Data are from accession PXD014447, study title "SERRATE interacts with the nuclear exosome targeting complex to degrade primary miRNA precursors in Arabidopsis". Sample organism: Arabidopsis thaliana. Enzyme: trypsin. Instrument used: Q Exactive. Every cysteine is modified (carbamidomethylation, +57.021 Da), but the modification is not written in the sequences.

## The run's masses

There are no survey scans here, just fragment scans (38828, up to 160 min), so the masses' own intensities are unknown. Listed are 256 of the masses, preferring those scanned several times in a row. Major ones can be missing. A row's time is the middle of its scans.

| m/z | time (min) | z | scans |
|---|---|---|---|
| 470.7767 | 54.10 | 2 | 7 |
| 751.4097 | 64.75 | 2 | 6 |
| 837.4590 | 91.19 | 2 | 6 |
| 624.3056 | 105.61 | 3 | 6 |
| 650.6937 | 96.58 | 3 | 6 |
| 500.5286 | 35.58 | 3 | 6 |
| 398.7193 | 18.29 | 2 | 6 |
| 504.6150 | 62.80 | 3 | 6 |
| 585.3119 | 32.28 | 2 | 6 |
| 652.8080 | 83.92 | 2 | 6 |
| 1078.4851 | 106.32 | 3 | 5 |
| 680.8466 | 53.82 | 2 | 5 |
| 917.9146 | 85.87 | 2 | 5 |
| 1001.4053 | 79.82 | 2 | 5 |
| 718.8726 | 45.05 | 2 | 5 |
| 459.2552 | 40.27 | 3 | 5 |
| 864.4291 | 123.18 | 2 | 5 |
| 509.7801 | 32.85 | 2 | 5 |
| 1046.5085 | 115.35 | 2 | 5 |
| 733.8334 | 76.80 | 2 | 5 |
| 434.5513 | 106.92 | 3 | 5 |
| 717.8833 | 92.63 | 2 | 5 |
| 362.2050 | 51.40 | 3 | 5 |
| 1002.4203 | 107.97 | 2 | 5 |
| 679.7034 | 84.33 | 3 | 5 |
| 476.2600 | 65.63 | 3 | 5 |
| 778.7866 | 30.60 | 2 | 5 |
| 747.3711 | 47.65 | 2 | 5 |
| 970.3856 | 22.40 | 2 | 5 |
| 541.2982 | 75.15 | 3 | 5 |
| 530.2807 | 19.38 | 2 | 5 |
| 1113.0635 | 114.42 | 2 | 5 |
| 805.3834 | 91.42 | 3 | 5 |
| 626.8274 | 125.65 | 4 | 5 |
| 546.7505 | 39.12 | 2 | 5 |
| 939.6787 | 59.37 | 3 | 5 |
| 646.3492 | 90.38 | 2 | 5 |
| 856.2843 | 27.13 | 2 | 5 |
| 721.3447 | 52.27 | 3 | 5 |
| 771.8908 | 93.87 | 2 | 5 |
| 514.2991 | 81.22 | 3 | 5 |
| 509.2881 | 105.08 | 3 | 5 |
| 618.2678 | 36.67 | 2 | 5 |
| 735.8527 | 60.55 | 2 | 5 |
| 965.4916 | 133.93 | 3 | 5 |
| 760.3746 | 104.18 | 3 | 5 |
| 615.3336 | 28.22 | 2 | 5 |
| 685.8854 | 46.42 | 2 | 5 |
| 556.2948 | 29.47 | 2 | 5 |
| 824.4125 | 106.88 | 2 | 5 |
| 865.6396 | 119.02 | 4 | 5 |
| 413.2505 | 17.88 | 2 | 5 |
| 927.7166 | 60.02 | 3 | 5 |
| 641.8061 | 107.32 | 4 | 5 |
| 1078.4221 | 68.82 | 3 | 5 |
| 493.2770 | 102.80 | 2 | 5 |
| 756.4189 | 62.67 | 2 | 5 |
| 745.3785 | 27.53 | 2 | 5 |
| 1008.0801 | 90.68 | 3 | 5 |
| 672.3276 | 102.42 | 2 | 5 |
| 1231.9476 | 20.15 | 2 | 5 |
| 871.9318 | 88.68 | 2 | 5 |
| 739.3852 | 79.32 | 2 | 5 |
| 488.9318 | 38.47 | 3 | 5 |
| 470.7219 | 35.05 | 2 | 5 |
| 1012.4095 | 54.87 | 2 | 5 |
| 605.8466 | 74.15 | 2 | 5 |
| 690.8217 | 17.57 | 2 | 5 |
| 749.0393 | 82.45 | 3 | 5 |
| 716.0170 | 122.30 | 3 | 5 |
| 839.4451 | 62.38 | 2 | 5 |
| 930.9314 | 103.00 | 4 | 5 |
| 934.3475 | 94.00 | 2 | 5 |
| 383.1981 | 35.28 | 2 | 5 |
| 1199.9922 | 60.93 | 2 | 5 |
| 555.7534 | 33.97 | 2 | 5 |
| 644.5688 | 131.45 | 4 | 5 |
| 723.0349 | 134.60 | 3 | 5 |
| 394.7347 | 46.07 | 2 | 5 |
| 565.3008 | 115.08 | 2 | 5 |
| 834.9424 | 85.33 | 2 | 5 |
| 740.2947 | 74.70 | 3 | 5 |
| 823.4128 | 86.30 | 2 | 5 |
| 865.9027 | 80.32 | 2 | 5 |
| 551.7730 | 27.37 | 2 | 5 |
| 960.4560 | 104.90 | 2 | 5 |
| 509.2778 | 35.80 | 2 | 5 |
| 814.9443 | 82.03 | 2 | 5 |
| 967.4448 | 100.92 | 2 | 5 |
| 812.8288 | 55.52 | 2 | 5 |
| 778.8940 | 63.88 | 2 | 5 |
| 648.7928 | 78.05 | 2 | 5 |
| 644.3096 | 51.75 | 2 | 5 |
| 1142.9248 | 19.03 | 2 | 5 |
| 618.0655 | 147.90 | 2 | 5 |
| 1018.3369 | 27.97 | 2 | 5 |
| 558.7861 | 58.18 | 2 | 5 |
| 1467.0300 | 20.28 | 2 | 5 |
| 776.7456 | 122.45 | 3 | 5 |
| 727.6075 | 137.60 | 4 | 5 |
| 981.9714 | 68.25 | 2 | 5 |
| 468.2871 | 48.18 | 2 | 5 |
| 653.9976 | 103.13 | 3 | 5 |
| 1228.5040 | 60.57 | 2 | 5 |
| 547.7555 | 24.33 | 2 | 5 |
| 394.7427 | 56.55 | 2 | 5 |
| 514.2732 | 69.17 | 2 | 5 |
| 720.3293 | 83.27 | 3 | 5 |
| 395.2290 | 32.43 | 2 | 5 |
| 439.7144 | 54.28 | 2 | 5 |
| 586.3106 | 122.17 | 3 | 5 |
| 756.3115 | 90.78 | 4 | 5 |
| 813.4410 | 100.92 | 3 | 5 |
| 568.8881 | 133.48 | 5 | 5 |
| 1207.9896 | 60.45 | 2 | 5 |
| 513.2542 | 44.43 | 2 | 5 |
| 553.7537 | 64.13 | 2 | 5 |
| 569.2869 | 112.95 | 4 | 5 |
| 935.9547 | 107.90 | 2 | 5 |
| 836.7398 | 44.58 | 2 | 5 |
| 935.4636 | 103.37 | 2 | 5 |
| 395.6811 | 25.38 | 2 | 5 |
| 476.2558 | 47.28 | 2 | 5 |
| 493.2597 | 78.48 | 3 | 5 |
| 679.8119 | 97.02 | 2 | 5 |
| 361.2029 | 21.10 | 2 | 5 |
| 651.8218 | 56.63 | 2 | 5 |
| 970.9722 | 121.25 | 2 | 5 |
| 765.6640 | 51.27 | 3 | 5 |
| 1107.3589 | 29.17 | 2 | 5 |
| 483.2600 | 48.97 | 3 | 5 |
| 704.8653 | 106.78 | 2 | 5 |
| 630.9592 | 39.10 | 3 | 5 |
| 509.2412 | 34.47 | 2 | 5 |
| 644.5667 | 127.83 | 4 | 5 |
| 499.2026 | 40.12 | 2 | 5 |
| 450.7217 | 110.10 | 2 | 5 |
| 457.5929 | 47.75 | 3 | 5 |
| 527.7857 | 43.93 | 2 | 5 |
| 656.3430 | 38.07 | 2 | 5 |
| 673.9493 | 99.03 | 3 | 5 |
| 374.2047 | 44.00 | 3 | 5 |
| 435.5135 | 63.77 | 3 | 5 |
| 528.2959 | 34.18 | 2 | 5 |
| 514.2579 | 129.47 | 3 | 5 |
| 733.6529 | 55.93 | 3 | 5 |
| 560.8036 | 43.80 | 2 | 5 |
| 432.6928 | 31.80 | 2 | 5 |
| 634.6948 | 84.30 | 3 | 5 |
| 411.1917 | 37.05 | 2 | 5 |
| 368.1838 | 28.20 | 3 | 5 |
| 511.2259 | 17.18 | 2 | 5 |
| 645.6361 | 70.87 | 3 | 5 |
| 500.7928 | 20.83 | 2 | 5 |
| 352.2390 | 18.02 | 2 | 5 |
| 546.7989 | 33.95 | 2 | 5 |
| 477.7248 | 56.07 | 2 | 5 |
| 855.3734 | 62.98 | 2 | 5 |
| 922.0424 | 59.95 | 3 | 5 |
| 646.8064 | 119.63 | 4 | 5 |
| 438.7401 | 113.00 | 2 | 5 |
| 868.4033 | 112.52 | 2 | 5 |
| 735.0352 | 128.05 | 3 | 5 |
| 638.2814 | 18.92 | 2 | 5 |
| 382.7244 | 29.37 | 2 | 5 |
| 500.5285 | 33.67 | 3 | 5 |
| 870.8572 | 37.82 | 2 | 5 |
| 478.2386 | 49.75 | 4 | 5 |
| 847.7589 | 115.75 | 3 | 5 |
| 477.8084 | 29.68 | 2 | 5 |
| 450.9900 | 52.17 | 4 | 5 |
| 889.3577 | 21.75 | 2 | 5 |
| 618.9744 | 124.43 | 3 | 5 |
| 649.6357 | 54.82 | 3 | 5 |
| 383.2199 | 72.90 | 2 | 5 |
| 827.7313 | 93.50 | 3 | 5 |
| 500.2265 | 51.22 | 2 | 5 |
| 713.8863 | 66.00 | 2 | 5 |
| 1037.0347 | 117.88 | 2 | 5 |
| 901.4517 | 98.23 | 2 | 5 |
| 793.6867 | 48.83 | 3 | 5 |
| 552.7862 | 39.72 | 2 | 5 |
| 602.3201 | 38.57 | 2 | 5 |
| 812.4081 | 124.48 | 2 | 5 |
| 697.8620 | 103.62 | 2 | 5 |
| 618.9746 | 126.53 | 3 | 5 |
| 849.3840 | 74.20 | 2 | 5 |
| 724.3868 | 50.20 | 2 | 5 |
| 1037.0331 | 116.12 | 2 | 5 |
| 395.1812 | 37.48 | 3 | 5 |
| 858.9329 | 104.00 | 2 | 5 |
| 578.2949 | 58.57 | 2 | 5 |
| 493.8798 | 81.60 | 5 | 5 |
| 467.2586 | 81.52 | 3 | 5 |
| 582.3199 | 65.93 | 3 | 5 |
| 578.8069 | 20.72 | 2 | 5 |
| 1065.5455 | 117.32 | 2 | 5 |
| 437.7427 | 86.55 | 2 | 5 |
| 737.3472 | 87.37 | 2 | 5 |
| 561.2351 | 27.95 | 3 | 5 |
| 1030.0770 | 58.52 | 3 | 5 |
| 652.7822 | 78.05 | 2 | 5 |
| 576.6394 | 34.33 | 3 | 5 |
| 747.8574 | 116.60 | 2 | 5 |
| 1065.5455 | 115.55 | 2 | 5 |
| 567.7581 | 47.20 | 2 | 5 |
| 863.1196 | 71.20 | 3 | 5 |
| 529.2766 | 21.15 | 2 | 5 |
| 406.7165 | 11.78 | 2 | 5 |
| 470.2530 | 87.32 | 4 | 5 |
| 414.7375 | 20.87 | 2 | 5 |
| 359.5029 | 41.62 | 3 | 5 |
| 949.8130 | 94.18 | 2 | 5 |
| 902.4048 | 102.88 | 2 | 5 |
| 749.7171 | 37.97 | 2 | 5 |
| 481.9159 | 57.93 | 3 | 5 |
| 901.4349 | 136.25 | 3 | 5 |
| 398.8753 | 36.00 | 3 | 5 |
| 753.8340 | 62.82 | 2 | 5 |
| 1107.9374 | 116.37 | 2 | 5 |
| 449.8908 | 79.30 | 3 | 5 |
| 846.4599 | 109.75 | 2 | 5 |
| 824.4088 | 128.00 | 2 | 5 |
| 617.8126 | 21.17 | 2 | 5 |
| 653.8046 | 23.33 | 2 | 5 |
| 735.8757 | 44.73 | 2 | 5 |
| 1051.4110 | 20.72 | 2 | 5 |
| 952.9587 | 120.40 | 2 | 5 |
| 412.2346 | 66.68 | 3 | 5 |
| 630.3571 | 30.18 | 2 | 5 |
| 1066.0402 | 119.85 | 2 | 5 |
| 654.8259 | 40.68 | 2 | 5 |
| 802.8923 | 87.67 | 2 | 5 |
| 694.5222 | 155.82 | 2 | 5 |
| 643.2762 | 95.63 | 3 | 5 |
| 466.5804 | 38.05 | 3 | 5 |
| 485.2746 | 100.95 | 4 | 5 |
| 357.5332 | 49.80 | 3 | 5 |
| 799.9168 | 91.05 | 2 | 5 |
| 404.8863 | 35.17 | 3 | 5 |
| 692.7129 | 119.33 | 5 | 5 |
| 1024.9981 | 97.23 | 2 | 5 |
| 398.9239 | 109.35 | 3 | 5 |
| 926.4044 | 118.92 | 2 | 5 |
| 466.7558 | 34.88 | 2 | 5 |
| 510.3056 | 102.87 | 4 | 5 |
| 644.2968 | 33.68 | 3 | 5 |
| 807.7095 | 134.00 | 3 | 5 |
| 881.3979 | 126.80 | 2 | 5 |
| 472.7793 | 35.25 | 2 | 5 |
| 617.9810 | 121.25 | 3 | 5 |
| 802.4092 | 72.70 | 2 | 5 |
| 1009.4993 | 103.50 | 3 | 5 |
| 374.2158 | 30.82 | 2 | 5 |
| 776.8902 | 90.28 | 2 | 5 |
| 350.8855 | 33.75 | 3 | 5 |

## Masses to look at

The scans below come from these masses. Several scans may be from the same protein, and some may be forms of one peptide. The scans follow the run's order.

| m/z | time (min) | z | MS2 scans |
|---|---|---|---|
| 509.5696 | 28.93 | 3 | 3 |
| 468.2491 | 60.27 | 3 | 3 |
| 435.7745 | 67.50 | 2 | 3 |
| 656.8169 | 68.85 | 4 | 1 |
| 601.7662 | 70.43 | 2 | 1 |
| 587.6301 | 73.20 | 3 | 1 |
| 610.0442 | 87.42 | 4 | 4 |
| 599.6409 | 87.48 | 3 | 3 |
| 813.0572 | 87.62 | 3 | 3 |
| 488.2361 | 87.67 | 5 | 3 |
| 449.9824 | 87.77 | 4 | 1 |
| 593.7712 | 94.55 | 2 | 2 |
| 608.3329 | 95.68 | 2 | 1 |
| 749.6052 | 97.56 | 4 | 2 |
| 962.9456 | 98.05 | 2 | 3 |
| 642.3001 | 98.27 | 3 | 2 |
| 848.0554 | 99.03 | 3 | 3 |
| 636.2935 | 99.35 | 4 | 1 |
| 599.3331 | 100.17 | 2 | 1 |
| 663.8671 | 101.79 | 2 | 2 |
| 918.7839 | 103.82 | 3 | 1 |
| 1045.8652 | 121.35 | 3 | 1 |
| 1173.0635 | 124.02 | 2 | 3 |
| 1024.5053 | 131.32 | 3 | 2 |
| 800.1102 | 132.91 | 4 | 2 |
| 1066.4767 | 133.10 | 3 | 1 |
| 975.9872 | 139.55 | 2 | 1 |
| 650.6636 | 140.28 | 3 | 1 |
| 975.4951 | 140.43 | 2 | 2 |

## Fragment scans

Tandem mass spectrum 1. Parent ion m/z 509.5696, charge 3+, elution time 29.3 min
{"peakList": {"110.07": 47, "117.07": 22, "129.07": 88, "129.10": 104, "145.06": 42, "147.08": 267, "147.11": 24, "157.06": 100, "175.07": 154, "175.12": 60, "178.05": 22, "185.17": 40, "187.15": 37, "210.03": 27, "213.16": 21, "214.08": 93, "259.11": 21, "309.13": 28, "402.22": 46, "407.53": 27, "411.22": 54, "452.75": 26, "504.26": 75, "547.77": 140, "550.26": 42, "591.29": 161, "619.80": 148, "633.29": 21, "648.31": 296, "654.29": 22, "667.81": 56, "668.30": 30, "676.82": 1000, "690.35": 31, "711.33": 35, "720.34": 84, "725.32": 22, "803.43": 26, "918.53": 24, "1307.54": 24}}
Call: SSGGSSSRSNSDRSR
Confidence: 0.90
Other candidates: none found
Identified fragments: 175.12 y1 | 619.80 y11^2 | 648.31 y12^2 | 676.82 y13^2 | 720.34 y14^2 | 175.07 b2 | 667.81 y13-H2O^2 | 668.30 y13-NH3^2 | 711.33 y14-H2O^2 | 157.06 b2-H2O | 214.08 b3-H2O | 147.08 a2 | 117.07 int(SG-CO) | 145.06 int(SG)

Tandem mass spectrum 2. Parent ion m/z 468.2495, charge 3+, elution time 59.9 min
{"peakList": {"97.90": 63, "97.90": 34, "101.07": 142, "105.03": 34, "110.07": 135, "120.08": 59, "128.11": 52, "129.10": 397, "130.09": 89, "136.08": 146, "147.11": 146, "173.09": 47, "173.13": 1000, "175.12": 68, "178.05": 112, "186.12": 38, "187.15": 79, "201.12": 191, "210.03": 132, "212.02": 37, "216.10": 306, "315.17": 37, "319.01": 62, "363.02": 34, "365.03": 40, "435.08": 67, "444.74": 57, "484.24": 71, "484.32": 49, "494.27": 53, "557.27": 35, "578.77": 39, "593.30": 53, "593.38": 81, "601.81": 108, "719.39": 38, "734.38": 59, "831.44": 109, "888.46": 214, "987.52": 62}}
Call: TVTNVGPHISSYK
Confidence: 0.99
Other candidates: none found
Identified fragments: 147.11 y1 | 484.24 y4 | 734.38 y6 | 831.44 y7 | 888.46 y8 | 444.74 y8^2 | 987.52 y9 | 494.27 y9^2 | 601.81 y11^2 | 201.12 b2 | 129.10 y1-H2O | 130.09 y1-NH3 | 593.30 y11-NH3^2 | 173.13 a2 | 216.10 int(TN) | 315.17 int(VTN) | 110.07 immonium H | 136.08 immonium Y

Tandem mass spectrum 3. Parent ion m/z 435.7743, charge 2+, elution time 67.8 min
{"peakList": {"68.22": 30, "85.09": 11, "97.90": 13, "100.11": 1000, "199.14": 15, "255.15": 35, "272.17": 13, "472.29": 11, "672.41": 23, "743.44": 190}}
Call: VVSLSIPR
Confidence: 0.75
Other candidates: something else (0.25)
Identified fragments: 272.17 y2 | 472.29 y4 | 672.41 y6 | 199.14 b2 | 255.15 y2-NH3

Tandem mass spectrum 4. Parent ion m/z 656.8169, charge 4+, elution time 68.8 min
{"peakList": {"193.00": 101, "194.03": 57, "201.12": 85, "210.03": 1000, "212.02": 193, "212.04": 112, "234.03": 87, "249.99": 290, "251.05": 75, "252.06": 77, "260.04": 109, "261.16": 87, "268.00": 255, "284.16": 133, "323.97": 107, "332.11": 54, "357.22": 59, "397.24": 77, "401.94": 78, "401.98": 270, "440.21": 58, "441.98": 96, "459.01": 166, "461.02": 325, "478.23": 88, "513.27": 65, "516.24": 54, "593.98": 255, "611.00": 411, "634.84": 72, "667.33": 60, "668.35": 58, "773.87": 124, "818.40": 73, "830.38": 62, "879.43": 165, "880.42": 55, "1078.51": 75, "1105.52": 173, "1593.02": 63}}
Call: EVKKDGEYEPSEKPEPDTDYIR
Confidence: 0.60
Other candidates: something else (0.40)
Identified fragments: 667.33 y5 | 879.43 y7 | 440.21 y7^2 | 1105.52 y9 | 773.87 y13^2 | 516.24 y13^3 | 357.22 b3 | 1078.51 b9 | 201.12 a2

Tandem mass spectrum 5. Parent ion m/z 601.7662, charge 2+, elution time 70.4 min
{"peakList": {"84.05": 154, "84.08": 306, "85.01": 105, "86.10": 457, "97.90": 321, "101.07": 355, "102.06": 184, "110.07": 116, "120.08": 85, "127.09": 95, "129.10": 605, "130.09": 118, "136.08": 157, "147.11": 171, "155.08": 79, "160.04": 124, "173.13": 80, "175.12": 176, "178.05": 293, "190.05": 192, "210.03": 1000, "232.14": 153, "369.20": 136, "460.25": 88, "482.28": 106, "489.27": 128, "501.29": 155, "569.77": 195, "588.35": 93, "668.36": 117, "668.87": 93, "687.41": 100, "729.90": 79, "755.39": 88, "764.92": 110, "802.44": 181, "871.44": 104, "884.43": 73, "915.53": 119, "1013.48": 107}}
Call: (+42.01)-M(+15.99)EECLLHGR
Confidence: 0.99
Other candidates: none found
Identified fragments: 175.12 y1 | 232.14 y2 | 369.20 y3 | 482.28 y4 | 755.39 y6 | 884.43 y7 | 1013.48 y8 | 190.05 b1 | 569.77 precursor-CH4SO^2 | 84.05 immonium E-H2O | 86.10 immonium L/I | 102.06 immonium E | 110.07 immonium H
Likely also present: ASQLDVVVTNR (2+, m/z 601.33): 489.27 y4 | 588.35 y5 | 687.41 y6 | 802.44 y7 | 915.53 y8

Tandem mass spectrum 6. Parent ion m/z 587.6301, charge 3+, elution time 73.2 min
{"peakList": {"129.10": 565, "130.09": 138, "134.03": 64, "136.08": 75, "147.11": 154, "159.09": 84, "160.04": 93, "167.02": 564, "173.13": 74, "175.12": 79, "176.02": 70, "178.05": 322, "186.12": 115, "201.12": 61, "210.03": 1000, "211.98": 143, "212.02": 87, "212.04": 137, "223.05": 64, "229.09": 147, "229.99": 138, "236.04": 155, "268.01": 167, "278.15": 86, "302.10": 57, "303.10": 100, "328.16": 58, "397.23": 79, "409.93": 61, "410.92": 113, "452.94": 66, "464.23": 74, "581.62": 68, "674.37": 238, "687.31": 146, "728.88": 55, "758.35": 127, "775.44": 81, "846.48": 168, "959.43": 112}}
Call: (+42.01)-ASDRGSAASGGKPIWMK
Confidence: 0.90
Other candidates: none found
Identified fragments: 147.11 y1 | 278.15 y2 | 464.23 y3 | 674.37 y5 | 687.31 b7 | 758.35 b8 | 959.43 b11 | 129.10 y1-H2O | 130.09 y1-NH3 | 159.09 immonium W

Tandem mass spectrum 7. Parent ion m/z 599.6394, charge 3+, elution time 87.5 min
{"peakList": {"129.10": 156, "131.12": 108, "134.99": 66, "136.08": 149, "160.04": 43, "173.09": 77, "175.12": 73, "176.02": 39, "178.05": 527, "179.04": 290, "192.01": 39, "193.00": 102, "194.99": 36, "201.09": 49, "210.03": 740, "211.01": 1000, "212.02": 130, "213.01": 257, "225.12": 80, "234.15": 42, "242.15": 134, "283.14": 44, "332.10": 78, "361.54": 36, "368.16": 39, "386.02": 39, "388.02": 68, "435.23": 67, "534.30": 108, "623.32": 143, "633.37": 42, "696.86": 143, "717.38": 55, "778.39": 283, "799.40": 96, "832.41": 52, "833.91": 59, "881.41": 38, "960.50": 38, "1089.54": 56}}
Call: LQYFGVEKDKNWNR
Confidence: 0.99
Other candidates: none found
Identified fragments: 175.12 y1 | 717.38 y5 | 832.41 y6 | 960.50 y7 | 1089.54 y8 | 623.32 y10^2 | 696.86 y11^2 | 778.39 y12^2 | 242.15 b2 | 833.91 y13-NH3^2 | 225.12 b2-NH3 | 368.16 int(YFG) | 136.08 immonium Y

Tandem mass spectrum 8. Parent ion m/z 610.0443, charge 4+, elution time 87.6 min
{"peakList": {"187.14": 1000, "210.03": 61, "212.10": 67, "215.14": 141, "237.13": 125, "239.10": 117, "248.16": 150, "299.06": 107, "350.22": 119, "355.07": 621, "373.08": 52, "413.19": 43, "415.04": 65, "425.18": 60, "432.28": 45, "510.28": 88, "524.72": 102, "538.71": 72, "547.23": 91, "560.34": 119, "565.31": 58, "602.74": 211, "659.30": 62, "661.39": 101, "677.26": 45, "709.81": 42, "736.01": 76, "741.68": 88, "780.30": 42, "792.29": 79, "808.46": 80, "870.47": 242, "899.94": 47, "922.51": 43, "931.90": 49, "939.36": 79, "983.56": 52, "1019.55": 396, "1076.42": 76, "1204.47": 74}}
Call: TLDTAHHDDFHQPNFTGAAITK
Confidence: 0.90
Other candidates: none found
Identified fragments: 248.16 y2 | 432.28 y4 | 560.34 y6 | 661.39 y7 | 808.46 y8 | 922.51 y9 | 1019.55 y10 | 510.28 y10^2 | 899.94 y16^2 | 741.68 y20^3 | 215.14 b2 | 709.81 b12^2 | 565.31 y11-H2O^2 | 187.14 a2 | 212.10 int(PN) | 413.19 int(FHQ) | 425.18 int(DTAH)

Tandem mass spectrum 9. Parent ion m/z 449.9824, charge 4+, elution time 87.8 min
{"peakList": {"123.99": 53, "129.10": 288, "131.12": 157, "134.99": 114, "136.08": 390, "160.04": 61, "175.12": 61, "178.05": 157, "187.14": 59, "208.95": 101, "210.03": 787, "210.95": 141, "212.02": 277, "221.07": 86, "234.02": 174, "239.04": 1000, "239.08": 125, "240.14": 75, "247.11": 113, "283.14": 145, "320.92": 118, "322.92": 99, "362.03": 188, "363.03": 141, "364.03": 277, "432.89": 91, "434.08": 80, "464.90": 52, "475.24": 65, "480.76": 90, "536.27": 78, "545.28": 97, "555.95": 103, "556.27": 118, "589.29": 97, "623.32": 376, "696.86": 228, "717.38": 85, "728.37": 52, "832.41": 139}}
Same neutral mass as scan 7, in a different charge state and at about the same time. The peaks in common include scan 7's y1, y5, y6, y10^2 and y11^2.
Call: LQYFGVEKDKNWNR
Confidence: 0.99
Other candidates: none found
Identified fragments: 175.12 y1 | 475.24 y3 | 589.29 y4 | 717.38 y5 | 832.41 y6 | 480.76 y7^2 | 545.28 y8^2 | 623.32 y10^2 | 696.86 y11^2 | 464.90 y11^3 | 536.27 y8-H2O^2 | 136.08 immonium Y

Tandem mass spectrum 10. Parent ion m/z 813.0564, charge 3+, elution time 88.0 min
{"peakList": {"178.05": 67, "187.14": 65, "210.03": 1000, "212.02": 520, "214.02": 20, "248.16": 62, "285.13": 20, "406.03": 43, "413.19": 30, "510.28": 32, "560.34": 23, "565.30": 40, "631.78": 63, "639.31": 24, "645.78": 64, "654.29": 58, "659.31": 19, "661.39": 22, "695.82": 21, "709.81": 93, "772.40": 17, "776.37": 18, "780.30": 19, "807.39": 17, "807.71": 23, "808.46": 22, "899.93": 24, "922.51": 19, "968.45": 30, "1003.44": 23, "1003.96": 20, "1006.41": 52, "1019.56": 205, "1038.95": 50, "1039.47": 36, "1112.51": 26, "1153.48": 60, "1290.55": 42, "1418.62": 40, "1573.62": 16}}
The same neutral mass as scan 8, in a different charge state and at about the same time. Recurring here: scan 8's y2, y6, y7, y8, y9, y10, y10^2 and y16^2.
Call: TLDTAHHDDFHQPNFTGAAITK
Confidence: 0.99
Other candidates: none found
Identified fragments: 248.16 y2 | 560.34 y6 | 661.39 y7 | 808.46 y8 | 922.51 y9 | 1019.56 y10 | 510.28 y10^2 | 899.93 y16^2 | 968.45 y17^2 | 639.31 b6 | 776.37 b7 | 1006.41 b9 | 1153.48 b10 | 1290.55 b11 | 645.78 b11^2 | 1418.62 b12 | 709.81 b12^2 | 1003.44 b18^2 | 1038.95 b19^2 | 565.30 y11-H2O^2 | 187.14 a2 | 807.39 precursor-NH3^3 | 413.19 int(FHQ)

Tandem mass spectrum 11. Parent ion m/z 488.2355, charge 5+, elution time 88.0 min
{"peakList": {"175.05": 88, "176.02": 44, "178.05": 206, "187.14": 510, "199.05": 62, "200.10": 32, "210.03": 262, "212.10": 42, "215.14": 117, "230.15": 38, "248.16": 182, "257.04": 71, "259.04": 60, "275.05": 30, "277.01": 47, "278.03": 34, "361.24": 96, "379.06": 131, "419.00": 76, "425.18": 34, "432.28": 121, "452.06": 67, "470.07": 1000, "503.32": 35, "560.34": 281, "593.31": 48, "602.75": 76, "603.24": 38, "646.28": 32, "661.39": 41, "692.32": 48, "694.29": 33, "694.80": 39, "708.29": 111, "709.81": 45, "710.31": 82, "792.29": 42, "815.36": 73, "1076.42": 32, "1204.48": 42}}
Same neutral mass as scan 10, in a different charge state and at about the same time. Recurring here: scan 10's b12^2, y2, y6 and y7.
Call: TLDTAHHDDFHQPNFTGAAITK
Confidence: 0.90
Other candidates: none found
Identified fragments: 248.16 y2 | 361.24 y3 | 432.28 y4 | 503.32 y5 | 560.34 y6 | 661.39 y7 | 215.14 b2 | 709.81 b12^2 | 815.36 b14^2 | 230.15 y2-H2O | 187.14 a2 | 200.10 int(GAA)

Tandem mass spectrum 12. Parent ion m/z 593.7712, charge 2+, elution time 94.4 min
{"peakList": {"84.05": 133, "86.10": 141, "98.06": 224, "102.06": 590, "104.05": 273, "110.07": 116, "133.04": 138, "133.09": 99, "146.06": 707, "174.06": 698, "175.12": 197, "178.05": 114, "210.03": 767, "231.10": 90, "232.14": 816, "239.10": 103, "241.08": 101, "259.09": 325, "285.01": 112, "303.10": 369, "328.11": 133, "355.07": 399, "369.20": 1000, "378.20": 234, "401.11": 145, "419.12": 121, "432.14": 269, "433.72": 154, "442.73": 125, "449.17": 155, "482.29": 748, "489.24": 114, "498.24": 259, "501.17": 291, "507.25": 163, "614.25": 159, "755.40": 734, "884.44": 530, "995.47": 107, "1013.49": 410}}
Compared with scan 5, the neutral mass is about 15.99 Da lighter. Recurring here: scan 5's y1, y2, y3, y4, y6, y7 and y8. Moved by the same mass: scan 5's b1 to 174.06.
Call: (+42.01)-MEECLLHGR
Confidence: 0.99
Other candidates: none found
Identified fragments: 175.12 y1 | 232.14 y2 | 369.20 y3 | 482.29 y4 | 755.40 y6 | 378.20 y6^2 | 884.44 y7 | 442.73 y7^2 | 1013.49 y8 | 507.25 y8^2 | 174.06 b1 | 303.10 b2 | 432.14 b3 | 433.72 y7-H2O^2 | 995.47 y8-H2O | 498.24 y8-H2O^2 | 146.06 a1 | 231.10 int(EE-CO) | 241.08 int(EE-H2O) | 259.09 int(EE) | 401.11 int(EEC-H2O) | 419.12 int(EEC) | 84.05 immonium E-H2O | 86.10 immonium L/I | 102.06 immonium E | 104.05 immonium M | 110.07 immonium H | 133.04 immonium C(cam)

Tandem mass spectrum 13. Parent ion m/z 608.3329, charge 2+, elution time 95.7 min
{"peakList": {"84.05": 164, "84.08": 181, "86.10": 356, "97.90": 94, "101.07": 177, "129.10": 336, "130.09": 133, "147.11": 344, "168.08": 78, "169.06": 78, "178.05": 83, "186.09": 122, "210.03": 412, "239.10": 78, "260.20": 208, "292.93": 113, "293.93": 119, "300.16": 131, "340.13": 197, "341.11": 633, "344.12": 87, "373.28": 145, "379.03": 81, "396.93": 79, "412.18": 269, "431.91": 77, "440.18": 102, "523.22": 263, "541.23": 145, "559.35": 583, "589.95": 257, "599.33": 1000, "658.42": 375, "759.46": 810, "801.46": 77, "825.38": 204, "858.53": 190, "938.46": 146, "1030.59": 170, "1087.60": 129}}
Call: QGGDVTVGELLK
Confidence: 0.99
Other candidates: none found
Identified fragments: 147.11 y1 | 260.20 y2 | 373.28 y3 | 559.35 y5 | 658.42 y6 | 759.46 y7 | 858.53 y8 | 1030.59 y10 | 1087.60 y11 | 186.09 b2 | 129.10 y1-H2O | 130.09 y1-NH3 | 168.08 b2-H2O | 169.06 b2-NH3 | 340.13 b4-H2O | 341.11 b4-NH3 | 440.18 b5-NH3 | 541.23 b6-NH3 | 825.38 b9-H2O | 938.46 b10-H2O | 101.07 a1 | 599.33 precursor-H2O^2 | 300.16 int(GEL) | 84.05 immonium E-H2O | 84.08 immonium K-NH3 | 86.10 immonium L/I

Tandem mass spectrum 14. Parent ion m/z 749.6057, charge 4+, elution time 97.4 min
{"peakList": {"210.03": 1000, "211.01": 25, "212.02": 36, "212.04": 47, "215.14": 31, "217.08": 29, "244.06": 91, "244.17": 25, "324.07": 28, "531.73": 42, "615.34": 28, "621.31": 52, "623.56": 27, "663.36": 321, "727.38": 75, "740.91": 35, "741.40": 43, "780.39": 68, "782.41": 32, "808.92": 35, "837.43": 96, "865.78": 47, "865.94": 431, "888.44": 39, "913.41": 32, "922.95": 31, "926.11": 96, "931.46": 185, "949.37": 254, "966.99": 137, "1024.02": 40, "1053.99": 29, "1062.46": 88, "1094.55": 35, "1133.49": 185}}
Call: SMDGARDSEIAMGGYQPYHLSTRQPAR at M+1
Confidence: 0.90
Other candidates: none found
Identified fragments: 663.36 y11^2 | 727.38 y12^2 | 808.92 y13^2 | 837.43 y14^2 | 865.94 y15^2 | 931.46 y16^2 | 621.31 y16^3 | 966.99 y17^2 | 926.11 y25^3 | 949.37 b9 | 1062.46 b10 | 531.73 b10^2 | 1133.49 b11 | 922.95 y16-NH3^2 | 217.08 int(SE)

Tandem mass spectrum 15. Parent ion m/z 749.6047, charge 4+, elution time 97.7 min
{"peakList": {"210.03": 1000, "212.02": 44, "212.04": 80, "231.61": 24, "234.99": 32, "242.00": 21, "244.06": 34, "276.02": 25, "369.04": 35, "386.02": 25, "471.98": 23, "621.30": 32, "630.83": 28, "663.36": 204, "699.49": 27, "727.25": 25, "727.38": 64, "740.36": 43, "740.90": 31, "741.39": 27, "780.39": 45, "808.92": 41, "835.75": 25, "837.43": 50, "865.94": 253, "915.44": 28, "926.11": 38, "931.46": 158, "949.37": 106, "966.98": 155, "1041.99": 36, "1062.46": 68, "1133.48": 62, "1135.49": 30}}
Call: SMDGARDSEIAMGGYQPYHLSTRQPAR at M+1
Confidence: 0.90
Other candidates: none found
Identified fragments: 663.36 y11^2 | 727.38 y12^2 | 808.92 y13^2 | 837.43 y14^2 | 865.94 y15^2 | 931.46 y16^2 | 966.98 y17^2 | 926.11 y25^3 | 949.37 b9 | 1062.46 b10 | 1133.48 b11

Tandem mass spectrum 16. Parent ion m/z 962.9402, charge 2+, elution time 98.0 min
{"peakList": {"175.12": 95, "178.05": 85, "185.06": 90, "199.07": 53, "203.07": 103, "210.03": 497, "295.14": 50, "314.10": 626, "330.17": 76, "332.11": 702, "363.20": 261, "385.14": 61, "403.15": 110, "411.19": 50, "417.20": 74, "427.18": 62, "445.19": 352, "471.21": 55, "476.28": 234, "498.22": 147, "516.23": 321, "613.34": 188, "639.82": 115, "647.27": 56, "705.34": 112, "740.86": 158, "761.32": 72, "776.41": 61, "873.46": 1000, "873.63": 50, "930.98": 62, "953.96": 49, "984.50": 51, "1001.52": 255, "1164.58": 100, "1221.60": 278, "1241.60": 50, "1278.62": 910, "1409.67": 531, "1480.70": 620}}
Call: DSEIAMGGYQPYHLSTR
Confidence: 0.90
Other candidates: none found
Identified fragments: 175.12 y1 | 363.20 y3 | 476.28 y4 | 613.34 y5 | 776.41 y6 | 873.46 y7 | 1001.52 y8 | 1164.58 y9 | 1221.60 y10 | 1278.62 y11 | 639.82 y11^2 | 1409.67 y12 | 705.34 y12^2 | 1480.70 y13 | 740.86 y13^2 | 203.07 b2 | 332.11 b3 | 445.19 b4 | 516.23 b5 | 647.27 b6 | 761.32 b8 | 984.50 y8-NH3 | 185.06 b2-H2O | 314.10 b3-H2O | 427.18 b4-H2O | 498.22 b5-H2O | 417.20 a4 | 330.17 int(SEI)

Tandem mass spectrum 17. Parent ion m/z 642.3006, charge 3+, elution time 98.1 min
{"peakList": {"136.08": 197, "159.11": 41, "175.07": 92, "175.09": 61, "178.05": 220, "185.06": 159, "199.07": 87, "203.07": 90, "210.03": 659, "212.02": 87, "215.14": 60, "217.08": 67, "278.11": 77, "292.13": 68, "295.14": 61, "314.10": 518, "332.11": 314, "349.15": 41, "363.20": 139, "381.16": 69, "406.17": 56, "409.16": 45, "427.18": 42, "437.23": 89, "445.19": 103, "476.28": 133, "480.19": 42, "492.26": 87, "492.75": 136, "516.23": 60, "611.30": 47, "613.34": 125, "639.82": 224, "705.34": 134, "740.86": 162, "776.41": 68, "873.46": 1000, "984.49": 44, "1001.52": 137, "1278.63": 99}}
The same neutral mass as scan 16, at another charge and at about the same time. Shared peaks include scan 16's y5, y6, y7, y8, y11, y11^2, y12^2 and y13^2.
Call: DSEIAMGGYQPYHLSTR
Confidence: 0.99
Other candidates: none found
Identified fragments: 363.20 y3 | 476.28 y4 | 613.34 y5 | 776.41 y6 | 873.46 y7 | 437.23 y7^2 | 1001.52 y8 | 611.30 y10^2 | 1278.63 y11 | 639.82 y11^2 | 705.34 y12^2 | 740.86 y13^2 | 203.07 b2 | 332.11 b3 | 445.19 b4 | 516.23 b5 | 984.49 y8-NH3 | 492.26 y8-H2O^2 | 492.75 y8-NH3^2 | 185.06 b2-H2O | 314.10 b3-H2O | 427.18 b4-H2O | 175.07 a2 | 199.07 int(SE-H2O) | 217.08 int(SE) | 278.11 int(GGY) | 292.13 int(YQ) | 349.15 int(GYQ) | 406.17 int(GGYQ) | 409.16 int(MGGY) | 136.08 immonium Y

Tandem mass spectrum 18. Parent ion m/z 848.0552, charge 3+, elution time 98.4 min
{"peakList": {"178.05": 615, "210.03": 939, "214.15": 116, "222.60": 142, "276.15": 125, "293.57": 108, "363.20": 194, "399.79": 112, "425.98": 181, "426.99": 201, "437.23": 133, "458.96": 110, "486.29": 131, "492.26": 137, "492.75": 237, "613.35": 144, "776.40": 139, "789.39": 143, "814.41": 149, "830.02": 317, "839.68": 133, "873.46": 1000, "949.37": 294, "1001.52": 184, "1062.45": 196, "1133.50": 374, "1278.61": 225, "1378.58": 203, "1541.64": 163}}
Compared with scan 17, this peptide measures about 617.26 Da heavier. Shared peaks include scan 17's y3, y5, y6, y7, y7^2, y8 and y11. Moved by the same mass: scan 17's b3 to 949.37 (b9 here), b4 to 1062.45 (b10 here), b5 to 1133.50 (b11 here).
Call: SMDGARDSEIAMGGYQPYHLSTR
Confidence: 0.90
Other candidates: none found
Identified fragments: 363.20 y3 | 613.35 y5 | 776.40 y6 | 873.46 y7 | 437.23 y7^2 | 1001.52 y8 | 1278.61 y11 | 949.37 b9 | 1062.45 b10 | 1133.50 b11 | 1378.58 b14 | 1541.64 b15 | 492.26 y8-H2O^2 | 492.75 y8-NH3^2

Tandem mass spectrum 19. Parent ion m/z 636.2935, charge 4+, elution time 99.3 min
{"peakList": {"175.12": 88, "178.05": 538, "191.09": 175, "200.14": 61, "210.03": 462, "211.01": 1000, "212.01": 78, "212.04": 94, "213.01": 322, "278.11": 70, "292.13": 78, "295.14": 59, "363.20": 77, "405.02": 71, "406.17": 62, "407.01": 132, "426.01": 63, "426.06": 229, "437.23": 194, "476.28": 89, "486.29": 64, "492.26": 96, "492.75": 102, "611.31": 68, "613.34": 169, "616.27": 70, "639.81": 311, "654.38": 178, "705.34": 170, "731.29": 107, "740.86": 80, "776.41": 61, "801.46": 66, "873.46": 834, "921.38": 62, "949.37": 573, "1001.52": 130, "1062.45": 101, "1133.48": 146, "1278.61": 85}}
Same neutral mass as scan 18, in a different charge state. Recurring here: that scan's b11, y3, y5, y6, y7, y7^2, y8 and y11.
Call: SMDGARDSEIAMGGYQPYHLSTR
Confidence: 0.99
Other candidates: none found
Identified fragments: 175.12 y1 | 363.20 y3 | 476.28 y4 | 613.34 y5 | 776.41 y6 | 873.46 y7 | 437.23 y7^2 | 1001.52 y8 | 611.31 y10^2 | 1278.61 y11 | 639.81 y11^2 | 705.34 y12^2 | 740.86 y13^2 | 949.37 b9 | 1062.45 b10 | 1133.48 b11 | 492.26 y8-H2O^2 | 492.75 y8-NH3^2 | 191.09 a2 | 921.38 a9 | 278.11 int(GGY) | 292.13 int(YQ) | 406.17 int(GGYQ)

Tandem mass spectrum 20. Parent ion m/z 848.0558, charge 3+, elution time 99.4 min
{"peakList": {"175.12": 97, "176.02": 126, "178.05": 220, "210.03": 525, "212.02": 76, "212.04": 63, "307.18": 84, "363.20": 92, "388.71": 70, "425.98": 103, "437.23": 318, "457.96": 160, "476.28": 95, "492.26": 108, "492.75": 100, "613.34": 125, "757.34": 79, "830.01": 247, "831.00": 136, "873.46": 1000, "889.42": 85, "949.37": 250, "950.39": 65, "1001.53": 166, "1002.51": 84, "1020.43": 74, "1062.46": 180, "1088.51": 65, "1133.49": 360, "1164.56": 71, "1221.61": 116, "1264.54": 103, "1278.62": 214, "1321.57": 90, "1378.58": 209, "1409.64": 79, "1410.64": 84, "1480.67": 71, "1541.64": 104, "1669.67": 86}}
The same neutral mass as scan 19, in a different charge state and at about the same time. Shared peaks include scan 19's y1, y3, y4, y5, y7, y7^2, y8 and y11.
Call: SMDGARDSEIAMGGYQPYHLSTR
Confidence: 0.99
Other candidates: none found
Identified fragments: 175.12 y1 | 363.20 y3 | 476.28 y4 | 613.34 y5 | 307.18 y5^2 | 388.71 y6^2 | 873.46 y7 | 437.23 y7^2 | 1001.53 y8 | 1164.56 y9 | 1221.61 y10 | 1278.62 y11 | 1409.64 y12 | 949.37 b9 | 1062.46 b10 | 1133.49 b11 | 1264.54 b12 | 1321.57 b13 | 1378.58 b14 | 1541.64 b15 | 1669.67 b16 | 492.26 y8-H2O^2 | 492.75 y8-NH3^2 | 1410.64 y12 isotope

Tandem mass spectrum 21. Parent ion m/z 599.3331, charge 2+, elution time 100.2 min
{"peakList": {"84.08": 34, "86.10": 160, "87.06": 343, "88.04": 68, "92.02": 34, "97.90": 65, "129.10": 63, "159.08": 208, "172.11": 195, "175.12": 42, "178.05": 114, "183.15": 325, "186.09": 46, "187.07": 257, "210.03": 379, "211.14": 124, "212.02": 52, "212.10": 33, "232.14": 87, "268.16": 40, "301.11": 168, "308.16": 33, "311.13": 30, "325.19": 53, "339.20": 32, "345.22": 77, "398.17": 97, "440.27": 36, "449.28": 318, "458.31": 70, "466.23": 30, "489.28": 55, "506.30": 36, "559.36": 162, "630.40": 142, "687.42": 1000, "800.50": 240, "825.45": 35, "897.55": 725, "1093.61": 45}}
Call: DANPIGATLIGR
Confidence: 0.99
Other candidates: none found
Identified fragments: 175.12 y1 | 232.14 y2 | 345.22 y3 | 458.31 y4 | 559.36 y5 | 630.40 y6 | 687.42 y7 | 800.50 y8 | 897.55 y9 | 449.28 y9^2 | 506.30 y10^2 | 187.07 b2 | 301.11 b3 | 398.17 b4 | 440.27 y9-H2O^2 | 88.04 a1 | 159.08 a2 | 183.15 int(PI-CO) | 186.09 int(AN) | 211.14 int(PI) | 212.10 int(NP) | 268.16 int(PIG) | 325.19 int(NPI) | 339.20 int(PIGA) | 86.10 immonium L/I | 87.06 immonium N

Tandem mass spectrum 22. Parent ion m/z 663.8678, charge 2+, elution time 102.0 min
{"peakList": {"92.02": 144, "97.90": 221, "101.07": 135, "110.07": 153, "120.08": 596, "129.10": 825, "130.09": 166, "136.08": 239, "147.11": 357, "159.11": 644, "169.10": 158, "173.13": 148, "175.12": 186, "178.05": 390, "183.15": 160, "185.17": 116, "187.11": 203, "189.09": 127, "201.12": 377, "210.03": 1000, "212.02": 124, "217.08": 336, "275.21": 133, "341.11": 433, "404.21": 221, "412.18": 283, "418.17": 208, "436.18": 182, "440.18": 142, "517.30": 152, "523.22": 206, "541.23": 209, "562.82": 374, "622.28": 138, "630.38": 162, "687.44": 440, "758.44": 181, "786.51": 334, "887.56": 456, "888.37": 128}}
Call: (-17.03)-QGGDVTVGELLKK
Confidence: 0.99
Other candidates: none found
Identified fragments: 147.11 y1 | 275.21 y2 | 687.44 y6 | 786.51 y7 | 887.56 y8 | 341.11 b4 | 440.18 b5 | 541.23 b6 | 129.10 y1-H2O | 130.09 y1-NH3 | 523.22 b6-H2O | 622.28 b7-H2O | 412.18 a5 | 101.07 immonium Q

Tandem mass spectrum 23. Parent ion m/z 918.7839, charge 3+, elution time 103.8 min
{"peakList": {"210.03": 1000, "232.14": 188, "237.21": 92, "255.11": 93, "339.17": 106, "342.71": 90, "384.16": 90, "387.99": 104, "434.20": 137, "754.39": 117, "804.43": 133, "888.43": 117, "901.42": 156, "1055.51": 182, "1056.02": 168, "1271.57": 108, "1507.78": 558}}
Call: STASGAGIGGGTACVPSTFVVVTKDSDGR
Confidence: 0.60
Other candidates: something else (0.40)
Identified fragments: 232.14 y2 | 434.20 y4 | 339.17 y6^2 | 1507.78 y14 | 754.39 y14^2 | 1055.51 y21^2

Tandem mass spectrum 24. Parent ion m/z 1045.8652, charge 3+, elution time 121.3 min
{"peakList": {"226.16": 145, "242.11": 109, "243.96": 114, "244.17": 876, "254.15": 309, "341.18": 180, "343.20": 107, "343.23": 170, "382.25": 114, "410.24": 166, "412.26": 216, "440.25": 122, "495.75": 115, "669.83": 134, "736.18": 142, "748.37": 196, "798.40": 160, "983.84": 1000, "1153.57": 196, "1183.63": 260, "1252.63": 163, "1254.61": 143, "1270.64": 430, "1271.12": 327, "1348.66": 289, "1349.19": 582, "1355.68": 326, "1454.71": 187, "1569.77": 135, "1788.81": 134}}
Call: VSPGVGVGGTDQEGVVKDVGDGSYAVTYVVPK
Confidence: 0.90
Other candidates: none found
Identified fragments: 244.17 y2 | 343.23 y3 | 1183.63 y11 | 1355.68 y13 | 1569.77 y15 | 1270.64 y25^2 | 1348.66 y27^2 | 341.18 b4 | 440.25 b5 | 226.16 y2-H2O | 669.83 y13-NH3^2 | 412.26 a5 | 242.11 int(SPG) | 254.15 int(PGV) | 343.20 int(VKD) | 410.24 int(PGVGV)

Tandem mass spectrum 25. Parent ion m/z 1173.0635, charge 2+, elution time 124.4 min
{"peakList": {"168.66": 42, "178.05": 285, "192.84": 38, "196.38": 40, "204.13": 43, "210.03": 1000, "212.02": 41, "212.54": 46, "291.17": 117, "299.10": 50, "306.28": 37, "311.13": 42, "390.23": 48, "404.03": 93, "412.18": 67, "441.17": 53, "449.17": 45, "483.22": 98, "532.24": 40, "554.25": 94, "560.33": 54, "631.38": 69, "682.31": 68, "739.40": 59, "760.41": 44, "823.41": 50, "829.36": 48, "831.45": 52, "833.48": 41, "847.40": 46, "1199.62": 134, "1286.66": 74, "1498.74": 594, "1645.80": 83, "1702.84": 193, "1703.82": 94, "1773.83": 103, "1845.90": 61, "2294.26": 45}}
Call: SIDGGAAAGFPDSPEAAAEAGLVSGK
Confidence: 0.90
Other candidates: none found
Identified fragments: 204.13 y2 | 291.17 y3 | 390.23 y4 | 560.33 y6 | 631.38 y7 | 760.41 y8 | 831.45 y9 | 1199.62 y13 | 1286.66 y14 | 1498.74 y16 | 1645.80 y17 | 823.41 y17^2 | 1702.84 y18 | 847.40 b10 | 412.18 b5-H2O | 483.22 b6-H2O | 554.25 b7-H2O | 682.31 b9-H2O

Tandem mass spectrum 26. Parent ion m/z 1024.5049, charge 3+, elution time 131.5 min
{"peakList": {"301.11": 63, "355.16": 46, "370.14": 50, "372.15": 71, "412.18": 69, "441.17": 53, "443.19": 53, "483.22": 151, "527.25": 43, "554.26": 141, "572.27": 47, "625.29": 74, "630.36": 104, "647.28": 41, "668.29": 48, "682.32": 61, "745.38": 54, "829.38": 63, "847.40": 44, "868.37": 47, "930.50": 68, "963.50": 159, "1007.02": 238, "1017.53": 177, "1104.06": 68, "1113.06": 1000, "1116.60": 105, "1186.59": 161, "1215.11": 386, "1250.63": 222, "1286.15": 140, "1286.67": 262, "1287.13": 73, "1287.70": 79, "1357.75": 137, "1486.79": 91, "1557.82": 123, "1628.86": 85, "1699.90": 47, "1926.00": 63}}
Against scan 25, the neutral mass is about 726.38 Da heavier. The peaks in common include scan 25's b10. Moved by the same mass: scan 25's y2 to 930.50 (y8 here), y3 to 1017.53 (y9 here), y4 to 1116.60 (y10 here), y7 to 1357.75 (y13 here), y8 to 1486.79 (y14 here).
Call: SIDGGAAAGFPDSPEAAAEAGLVSGKDNIIDR
Confidence: 0.99
Other candidates: none found
Identified fragments: 630.36 y5 | 745.38 y6 | 930.50 y8 | 1017.53 y9 | 1116.60 y10 | 1357.75 y13 | 1486.79 y14 | 1557.82 y15 | 1628.86 y16 | 1699.90 y17 | 1926.00 y19 | 963.50 y19^2 | 1007.02 y20^2 | 1113.06 y22^2 | 1186.59 y23^2 | 1215.11 y24^2 | 1250.63 y25^2 | 1286.15 y26^2 | 572.27 b7 | 847.40 b10 | 1104.06 y22-H2O^2 | 355.16 b4-H2O | 412.18 b5-H2O | 483.22 b6-H2O | 554.26 b7-H2O | 625.29 b8-H2O | 682.32 b9-H2O | 829.38 b10-H2O | 301.11 int(DGGA)

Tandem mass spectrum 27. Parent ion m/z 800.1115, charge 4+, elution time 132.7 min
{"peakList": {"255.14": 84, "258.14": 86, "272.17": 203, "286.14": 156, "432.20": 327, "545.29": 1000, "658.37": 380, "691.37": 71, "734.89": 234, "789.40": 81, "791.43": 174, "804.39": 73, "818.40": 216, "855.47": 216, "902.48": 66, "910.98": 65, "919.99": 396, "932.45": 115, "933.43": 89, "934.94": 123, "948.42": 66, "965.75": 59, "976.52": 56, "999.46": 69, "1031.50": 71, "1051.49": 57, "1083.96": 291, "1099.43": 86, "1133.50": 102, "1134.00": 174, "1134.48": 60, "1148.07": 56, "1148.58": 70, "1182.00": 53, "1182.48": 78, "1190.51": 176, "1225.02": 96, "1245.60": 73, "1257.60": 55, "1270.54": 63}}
Call: DGLMATHDEETENFFRGTDVNCILCPR
Confidence: 0.90
Other candidates: none found
Identified fragments: 272.17 y2 | 432.20 y3 | 545.29 y4 | 658.37 y5 | 818.40 y6 | 932.45 y7 | 1031.50 y8 | 804.39 y13^2 | 934.94 y15^2 | 999.46 y16^2 | 286.14 b3 | 1099.43 b10 | 1083.96 b19^2 | 1133.50 b20^2 | 1190.51 b21^2 | 1270.54 b22^2 | 255.14 y2-NH3 | 1182.48 b11-H2O | 1182.00 b21-NH3^2 | 258.14 a3 | 1134.00 b20^2 isotope

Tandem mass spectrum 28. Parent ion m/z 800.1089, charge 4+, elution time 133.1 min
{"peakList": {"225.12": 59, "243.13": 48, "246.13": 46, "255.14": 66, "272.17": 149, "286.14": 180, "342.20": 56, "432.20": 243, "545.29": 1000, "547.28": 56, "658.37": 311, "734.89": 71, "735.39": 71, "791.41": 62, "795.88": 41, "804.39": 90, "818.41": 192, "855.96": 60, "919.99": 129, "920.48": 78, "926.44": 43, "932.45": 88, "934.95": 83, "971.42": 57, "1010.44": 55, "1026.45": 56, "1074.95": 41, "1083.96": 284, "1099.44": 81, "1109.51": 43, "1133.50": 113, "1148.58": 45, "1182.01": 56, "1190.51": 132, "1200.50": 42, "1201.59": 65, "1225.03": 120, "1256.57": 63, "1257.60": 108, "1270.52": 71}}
The same precursor as scan 27 and at about the same time. Shared peaks include that scan's y2, y3, y4, y5, y6, y7, y13^2 and y15^2.
Call: DGLMATHDEETENFFRGTDVNCILCPR
Confidence: 0.99
Other candidates: none found
Identified fragments: 272.17 y2 | 432.20 y3 | 545.29 y4 | 658.37 y5 | 818.41 y6 | 932.45 y7 | 804.39 y13^2 | 934.95 y15^2 | 971.42 y24^3 | 286.14 b3 | 1099.44 b10 | 1200.50 b11 | 1026.45 b18^2 | 1083.96 b19^2 | 1133.50 b20^2 | 1190.51 b21^2 | 1270.52 b22^2 | 255.14 y2-NH3 | 795.88 y13-NH3^2 | 926.44 y15-NH3^2 | 1074.95 b19-H2O^2 | 1182.01 b21-NH3^2

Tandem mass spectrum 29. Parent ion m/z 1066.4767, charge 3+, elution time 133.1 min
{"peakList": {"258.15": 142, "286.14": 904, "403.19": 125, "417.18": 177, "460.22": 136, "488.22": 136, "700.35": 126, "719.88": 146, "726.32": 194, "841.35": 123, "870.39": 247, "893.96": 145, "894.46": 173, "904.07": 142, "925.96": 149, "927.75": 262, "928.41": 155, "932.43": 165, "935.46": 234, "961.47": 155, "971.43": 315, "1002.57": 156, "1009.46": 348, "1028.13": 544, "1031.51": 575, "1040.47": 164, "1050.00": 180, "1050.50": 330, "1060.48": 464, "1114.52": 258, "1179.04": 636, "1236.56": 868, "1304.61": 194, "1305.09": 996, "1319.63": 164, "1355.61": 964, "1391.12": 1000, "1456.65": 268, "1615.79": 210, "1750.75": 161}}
The same neutral mass as scan 28, at another charge and at about the same time. Shared peaks include that scan's b3, y7 and y24^3.
Call: DGLMATHDEETENFFRGTDVNCILCPR
Confidence: 0.90
Other candidates: none found
Identified fragments: 932.43 y7 | 1031.51 y8 | 1304.61 y11 | 1050.00 y17^2 | 1114.52 y18^2 | 1179.04 y19^2 | 1236.56 y20^2 | 1305.09 y21^2 | 1355.61 y22^2 | 1391.12 y23^2 | 1456.65 y24^2 | 971.43 y24^3 | 1028.13 y26^3 | 286.14 b3 | 417.18 b4 | 488.22 b5 | 726.32 b7 | 841.35 b8 | 925.96 y15-H2O^2 | 258.15 a3 | 460.22 a5 | 1060.48 precursor-H2O^3 | 1050.50 y17^2 isotope

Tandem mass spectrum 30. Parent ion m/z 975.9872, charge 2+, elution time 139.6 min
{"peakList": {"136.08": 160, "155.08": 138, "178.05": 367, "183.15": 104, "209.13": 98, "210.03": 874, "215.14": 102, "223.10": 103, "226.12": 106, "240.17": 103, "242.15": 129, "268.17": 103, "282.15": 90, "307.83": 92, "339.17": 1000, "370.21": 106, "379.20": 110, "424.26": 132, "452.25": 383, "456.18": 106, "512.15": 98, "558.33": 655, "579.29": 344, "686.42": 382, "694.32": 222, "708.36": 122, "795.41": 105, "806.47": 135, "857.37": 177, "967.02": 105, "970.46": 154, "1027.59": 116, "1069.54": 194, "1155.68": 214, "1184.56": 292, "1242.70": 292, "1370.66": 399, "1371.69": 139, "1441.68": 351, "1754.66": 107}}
Call: LEGPIAWDVLYN(+0.98)FEQR
Confidence: 0.99
Other candidates: none found
Identified fragments: 579.29 y4 | 694.32 y5 | 857.37 y6 | 970.46 y7 | 1069.54 y8 | 1184.56 y9 | 1370.66 y10 | 1441.68 y11 | 379.20 b4-H2O | 215.14 a2 | 268.17 int(GPI) | 136.08 immonium Y

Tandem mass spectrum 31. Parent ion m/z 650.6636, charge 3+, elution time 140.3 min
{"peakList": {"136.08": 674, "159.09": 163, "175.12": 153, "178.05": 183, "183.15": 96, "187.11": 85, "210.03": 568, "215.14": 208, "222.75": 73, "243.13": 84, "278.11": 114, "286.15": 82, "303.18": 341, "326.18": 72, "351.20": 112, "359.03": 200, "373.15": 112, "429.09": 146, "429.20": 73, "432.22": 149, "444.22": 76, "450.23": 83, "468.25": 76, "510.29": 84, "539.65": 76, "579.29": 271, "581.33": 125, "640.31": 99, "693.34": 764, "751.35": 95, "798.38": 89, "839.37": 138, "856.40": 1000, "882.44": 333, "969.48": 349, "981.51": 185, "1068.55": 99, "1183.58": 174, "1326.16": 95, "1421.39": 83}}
Compared with scan 30, this peptide measures about 0.99 Da lighter. The peaks in common include that scan's y4. Shifted by that mass: scan 30's y5 to 693.34, y6 to 856.40, y7 to 969.48, y8 to 1068.55, y9 to 1183.58.
Call: LEGPIAWDVLYNFEQR
Confidence: 0.99
Other candidates: none found
Identified fragments: 175.12 y1 | 303.18 y2 | 432.22 y3 | 579.29 y4 | 693.34 y5 | 856.40 y6 | 969.48 y7 | 1068.55 y8 | 1183.58 y9 | 243.13 b2 | 510.29 b5 | 581.33 b6 | 882.44 b8 | 981.51 b9 | 286.15 y2-NH3 | 839.37 y6-NH3 | 215.14 a2 | 278.11 int(YN) | 373.15 int(AWD) | 136.08 immonium Y | 159.09 immonium W

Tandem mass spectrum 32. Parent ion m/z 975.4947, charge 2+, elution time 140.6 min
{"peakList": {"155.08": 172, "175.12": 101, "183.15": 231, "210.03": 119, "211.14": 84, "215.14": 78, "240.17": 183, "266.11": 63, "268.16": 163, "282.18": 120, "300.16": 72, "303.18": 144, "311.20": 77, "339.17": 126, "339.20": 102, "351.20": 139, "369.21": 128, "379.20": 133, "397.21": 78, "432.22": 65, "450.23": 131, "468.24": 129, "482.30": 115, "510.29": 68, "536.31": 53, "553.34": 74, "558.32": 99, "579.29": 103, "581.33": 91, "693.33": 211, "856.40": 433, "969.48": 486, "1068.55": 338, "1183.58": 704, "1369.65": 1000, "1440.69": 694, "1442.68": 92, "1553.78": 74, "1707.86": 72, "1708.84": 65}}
Same neutral mass as scan 31, in a different charge state and at about the same time. The peaks in common include that scan's y2, y3, y4, y5, y6, y7, y8 and y9.
Call: LEGPIAWDVLYNFEQR
Confidence: 0.99
Other candidates: none found
Identified fragments: 175.12 y1 | 303.18 y2 | 432.22 y3 | 579.29 y4 | 693.33 y5 | 856.40 y6 | 969.48 y7 | 1068.55 y8 | 1183.58 y9 | 1369.65 y10 | 1440.69 y11 | 1553.78 y12 | 1707.86 y14 | 300.16 b3 | 397.21 b4 | 510.29 b5 | 581.33 b6 | 379.20 b4-H2O | 215.14 a2 | 369.21 a4 | 482.30 a5 | 553.34 a6 | 155.08 int(GP) | 183.15 int(PI-CO) | 211.14 int(PI) | 268.16 int(GPI) | 282.18 int(PIA) | 339.20 int(GPIA)

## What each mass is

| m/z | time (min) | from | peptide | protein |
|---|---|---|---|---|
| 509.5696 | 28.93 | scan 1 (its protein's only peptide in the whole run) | SSGGSSSRSNSDRSR | Uncharacterized protein (A0A178WDS0) (rests on one peptide) |
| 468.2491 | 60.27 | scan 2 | TVTNVGPHISSYK | SBT1.3 |
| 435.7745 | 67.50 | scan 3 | VVSLSIPR (uncertain) | - |
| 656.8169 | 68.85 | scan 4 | EVKKDGEYEPSEKPEPDTDYIR (uncertain) | PLDALPHA2, if the peptide is right |
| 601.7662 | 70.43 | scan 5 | (+42.01)-M(+15.99)EECLLHGR | PLDALPHA2 |
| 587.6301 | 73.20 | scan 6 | (+42.01)-ASDRGSAASGGKPIWMK | RNA recognition motif (RRM)-containing protein (Q9LIR7) |
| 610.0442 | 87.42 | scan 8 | TLDTAHHDDFHQPNFTGAAITK | PLDALPHA2 |
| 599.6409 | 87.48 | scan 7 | LQYFGVEKDKNWNR | PLDALPHA2 |
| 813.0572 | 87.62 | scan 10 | TLDTAHHDDFHQPNFTGAAITK | PLDALPHA2 |
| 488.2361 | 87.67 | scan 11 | TLDTAHHDDFHQPNFTGAAITK | PLDALPHA2 |
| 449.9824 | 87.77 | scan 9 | LQYFGVEKDKNWNR | PLDALPHA2 |
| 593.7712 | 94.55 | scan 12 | (+42.01)-MEECLLHGR | PLDALPHA2 |
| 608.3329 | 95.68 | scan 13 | QGGDVTVGELLK | PLDALPHA2 |
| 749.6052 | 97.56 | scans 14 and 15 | SMDGARDSEIAMGGYQPYHLSTRQPAR at M+1 | PLDALPHA2 |
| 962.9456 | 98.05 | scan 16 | DSEIAMGGYQPYHLSTR | PLDALPHA2 |
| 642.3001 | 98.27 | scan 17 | DSEIAMGGYQPYHLSTR | PLDALPHA2 |
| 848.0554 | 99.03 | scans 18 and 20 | SMDGARDSEIAMGGYQPYHLSTR | PLDALPHA2 |
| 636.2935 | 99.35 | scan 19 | SMDGARDSEIAMGGYQPYHLSTR | PLDALPHA2 |
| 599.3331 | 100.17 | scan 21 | DANPIGATLIGR | PLDALPHA2 |
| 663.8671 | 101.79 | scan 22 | (-17.03)-QGGDVTVGELLKK | PLDALPHA2 |
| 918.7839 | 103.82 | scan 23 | STASGAGIGGGTACVPSTFVVVTKDSDGR (uncertain) | RNA recognition motif (RRM)-containing protein (Q9LIR7), if the peptide is right |
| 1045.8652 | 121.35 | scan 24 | VSPGVGVGGTDQEGVVKDVGDGSYAVTYVVPK | RNA recognition motif (RRM)-containing protein (Q9LIR7) |
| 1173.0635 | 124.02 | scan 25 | SIDGGAAAGFPDSPEAAAEAGLVSGK | PLDALPHA2 |
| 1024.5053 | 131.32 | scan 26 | SIDGGAAAGFPDSPEAAAEAGLVSGKDNIIDR | PLDALPHA2 |
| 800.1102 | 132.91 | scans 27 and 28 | DGLMATHDEETENFFRGTDVNCILCPR | PLDALPHA2 |
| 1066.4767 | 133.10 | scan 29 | DGLMATHDEETENFFRGTDVNCILCPR | PLDALPHA2 |
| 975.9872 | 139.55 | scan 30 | LEGPIAWDVLYN(+0.98)FEQR | PLDALPHA2 |
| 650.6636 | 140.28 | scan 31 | LEGPIAWDVLYNFEQR | PLDALPHA2 |
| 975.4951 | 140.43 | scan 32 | LEGPIAWDVLYNFEQR | PLDALPHA2 |

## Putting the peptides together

- Scans 5, 7, 8, 9, 10, 11, 12, 13, 14, 15, 16, 17, 18, 19, 20, 21, 22, 25, 26, 27, 28, 29, 30, 31 and 32: 13 peptides of Phospholipase D alpha 2 (PLDALPHA2, Q9SSQ9). These scans cover residues 1-9, 97-108, 146-159, 248-260, 285-311, 376-397, 411-426, 468-499 and 683-709 of its 810 residues. Scan 4 may belong here too.
- Scans 6 and 24: 2 peptides of RNA recognition motif (RRM)-containing protein (Q9LIR7). These scans cover residues 2-18 and 135-166 of its 1006 residues. Scan 23 may belong here too.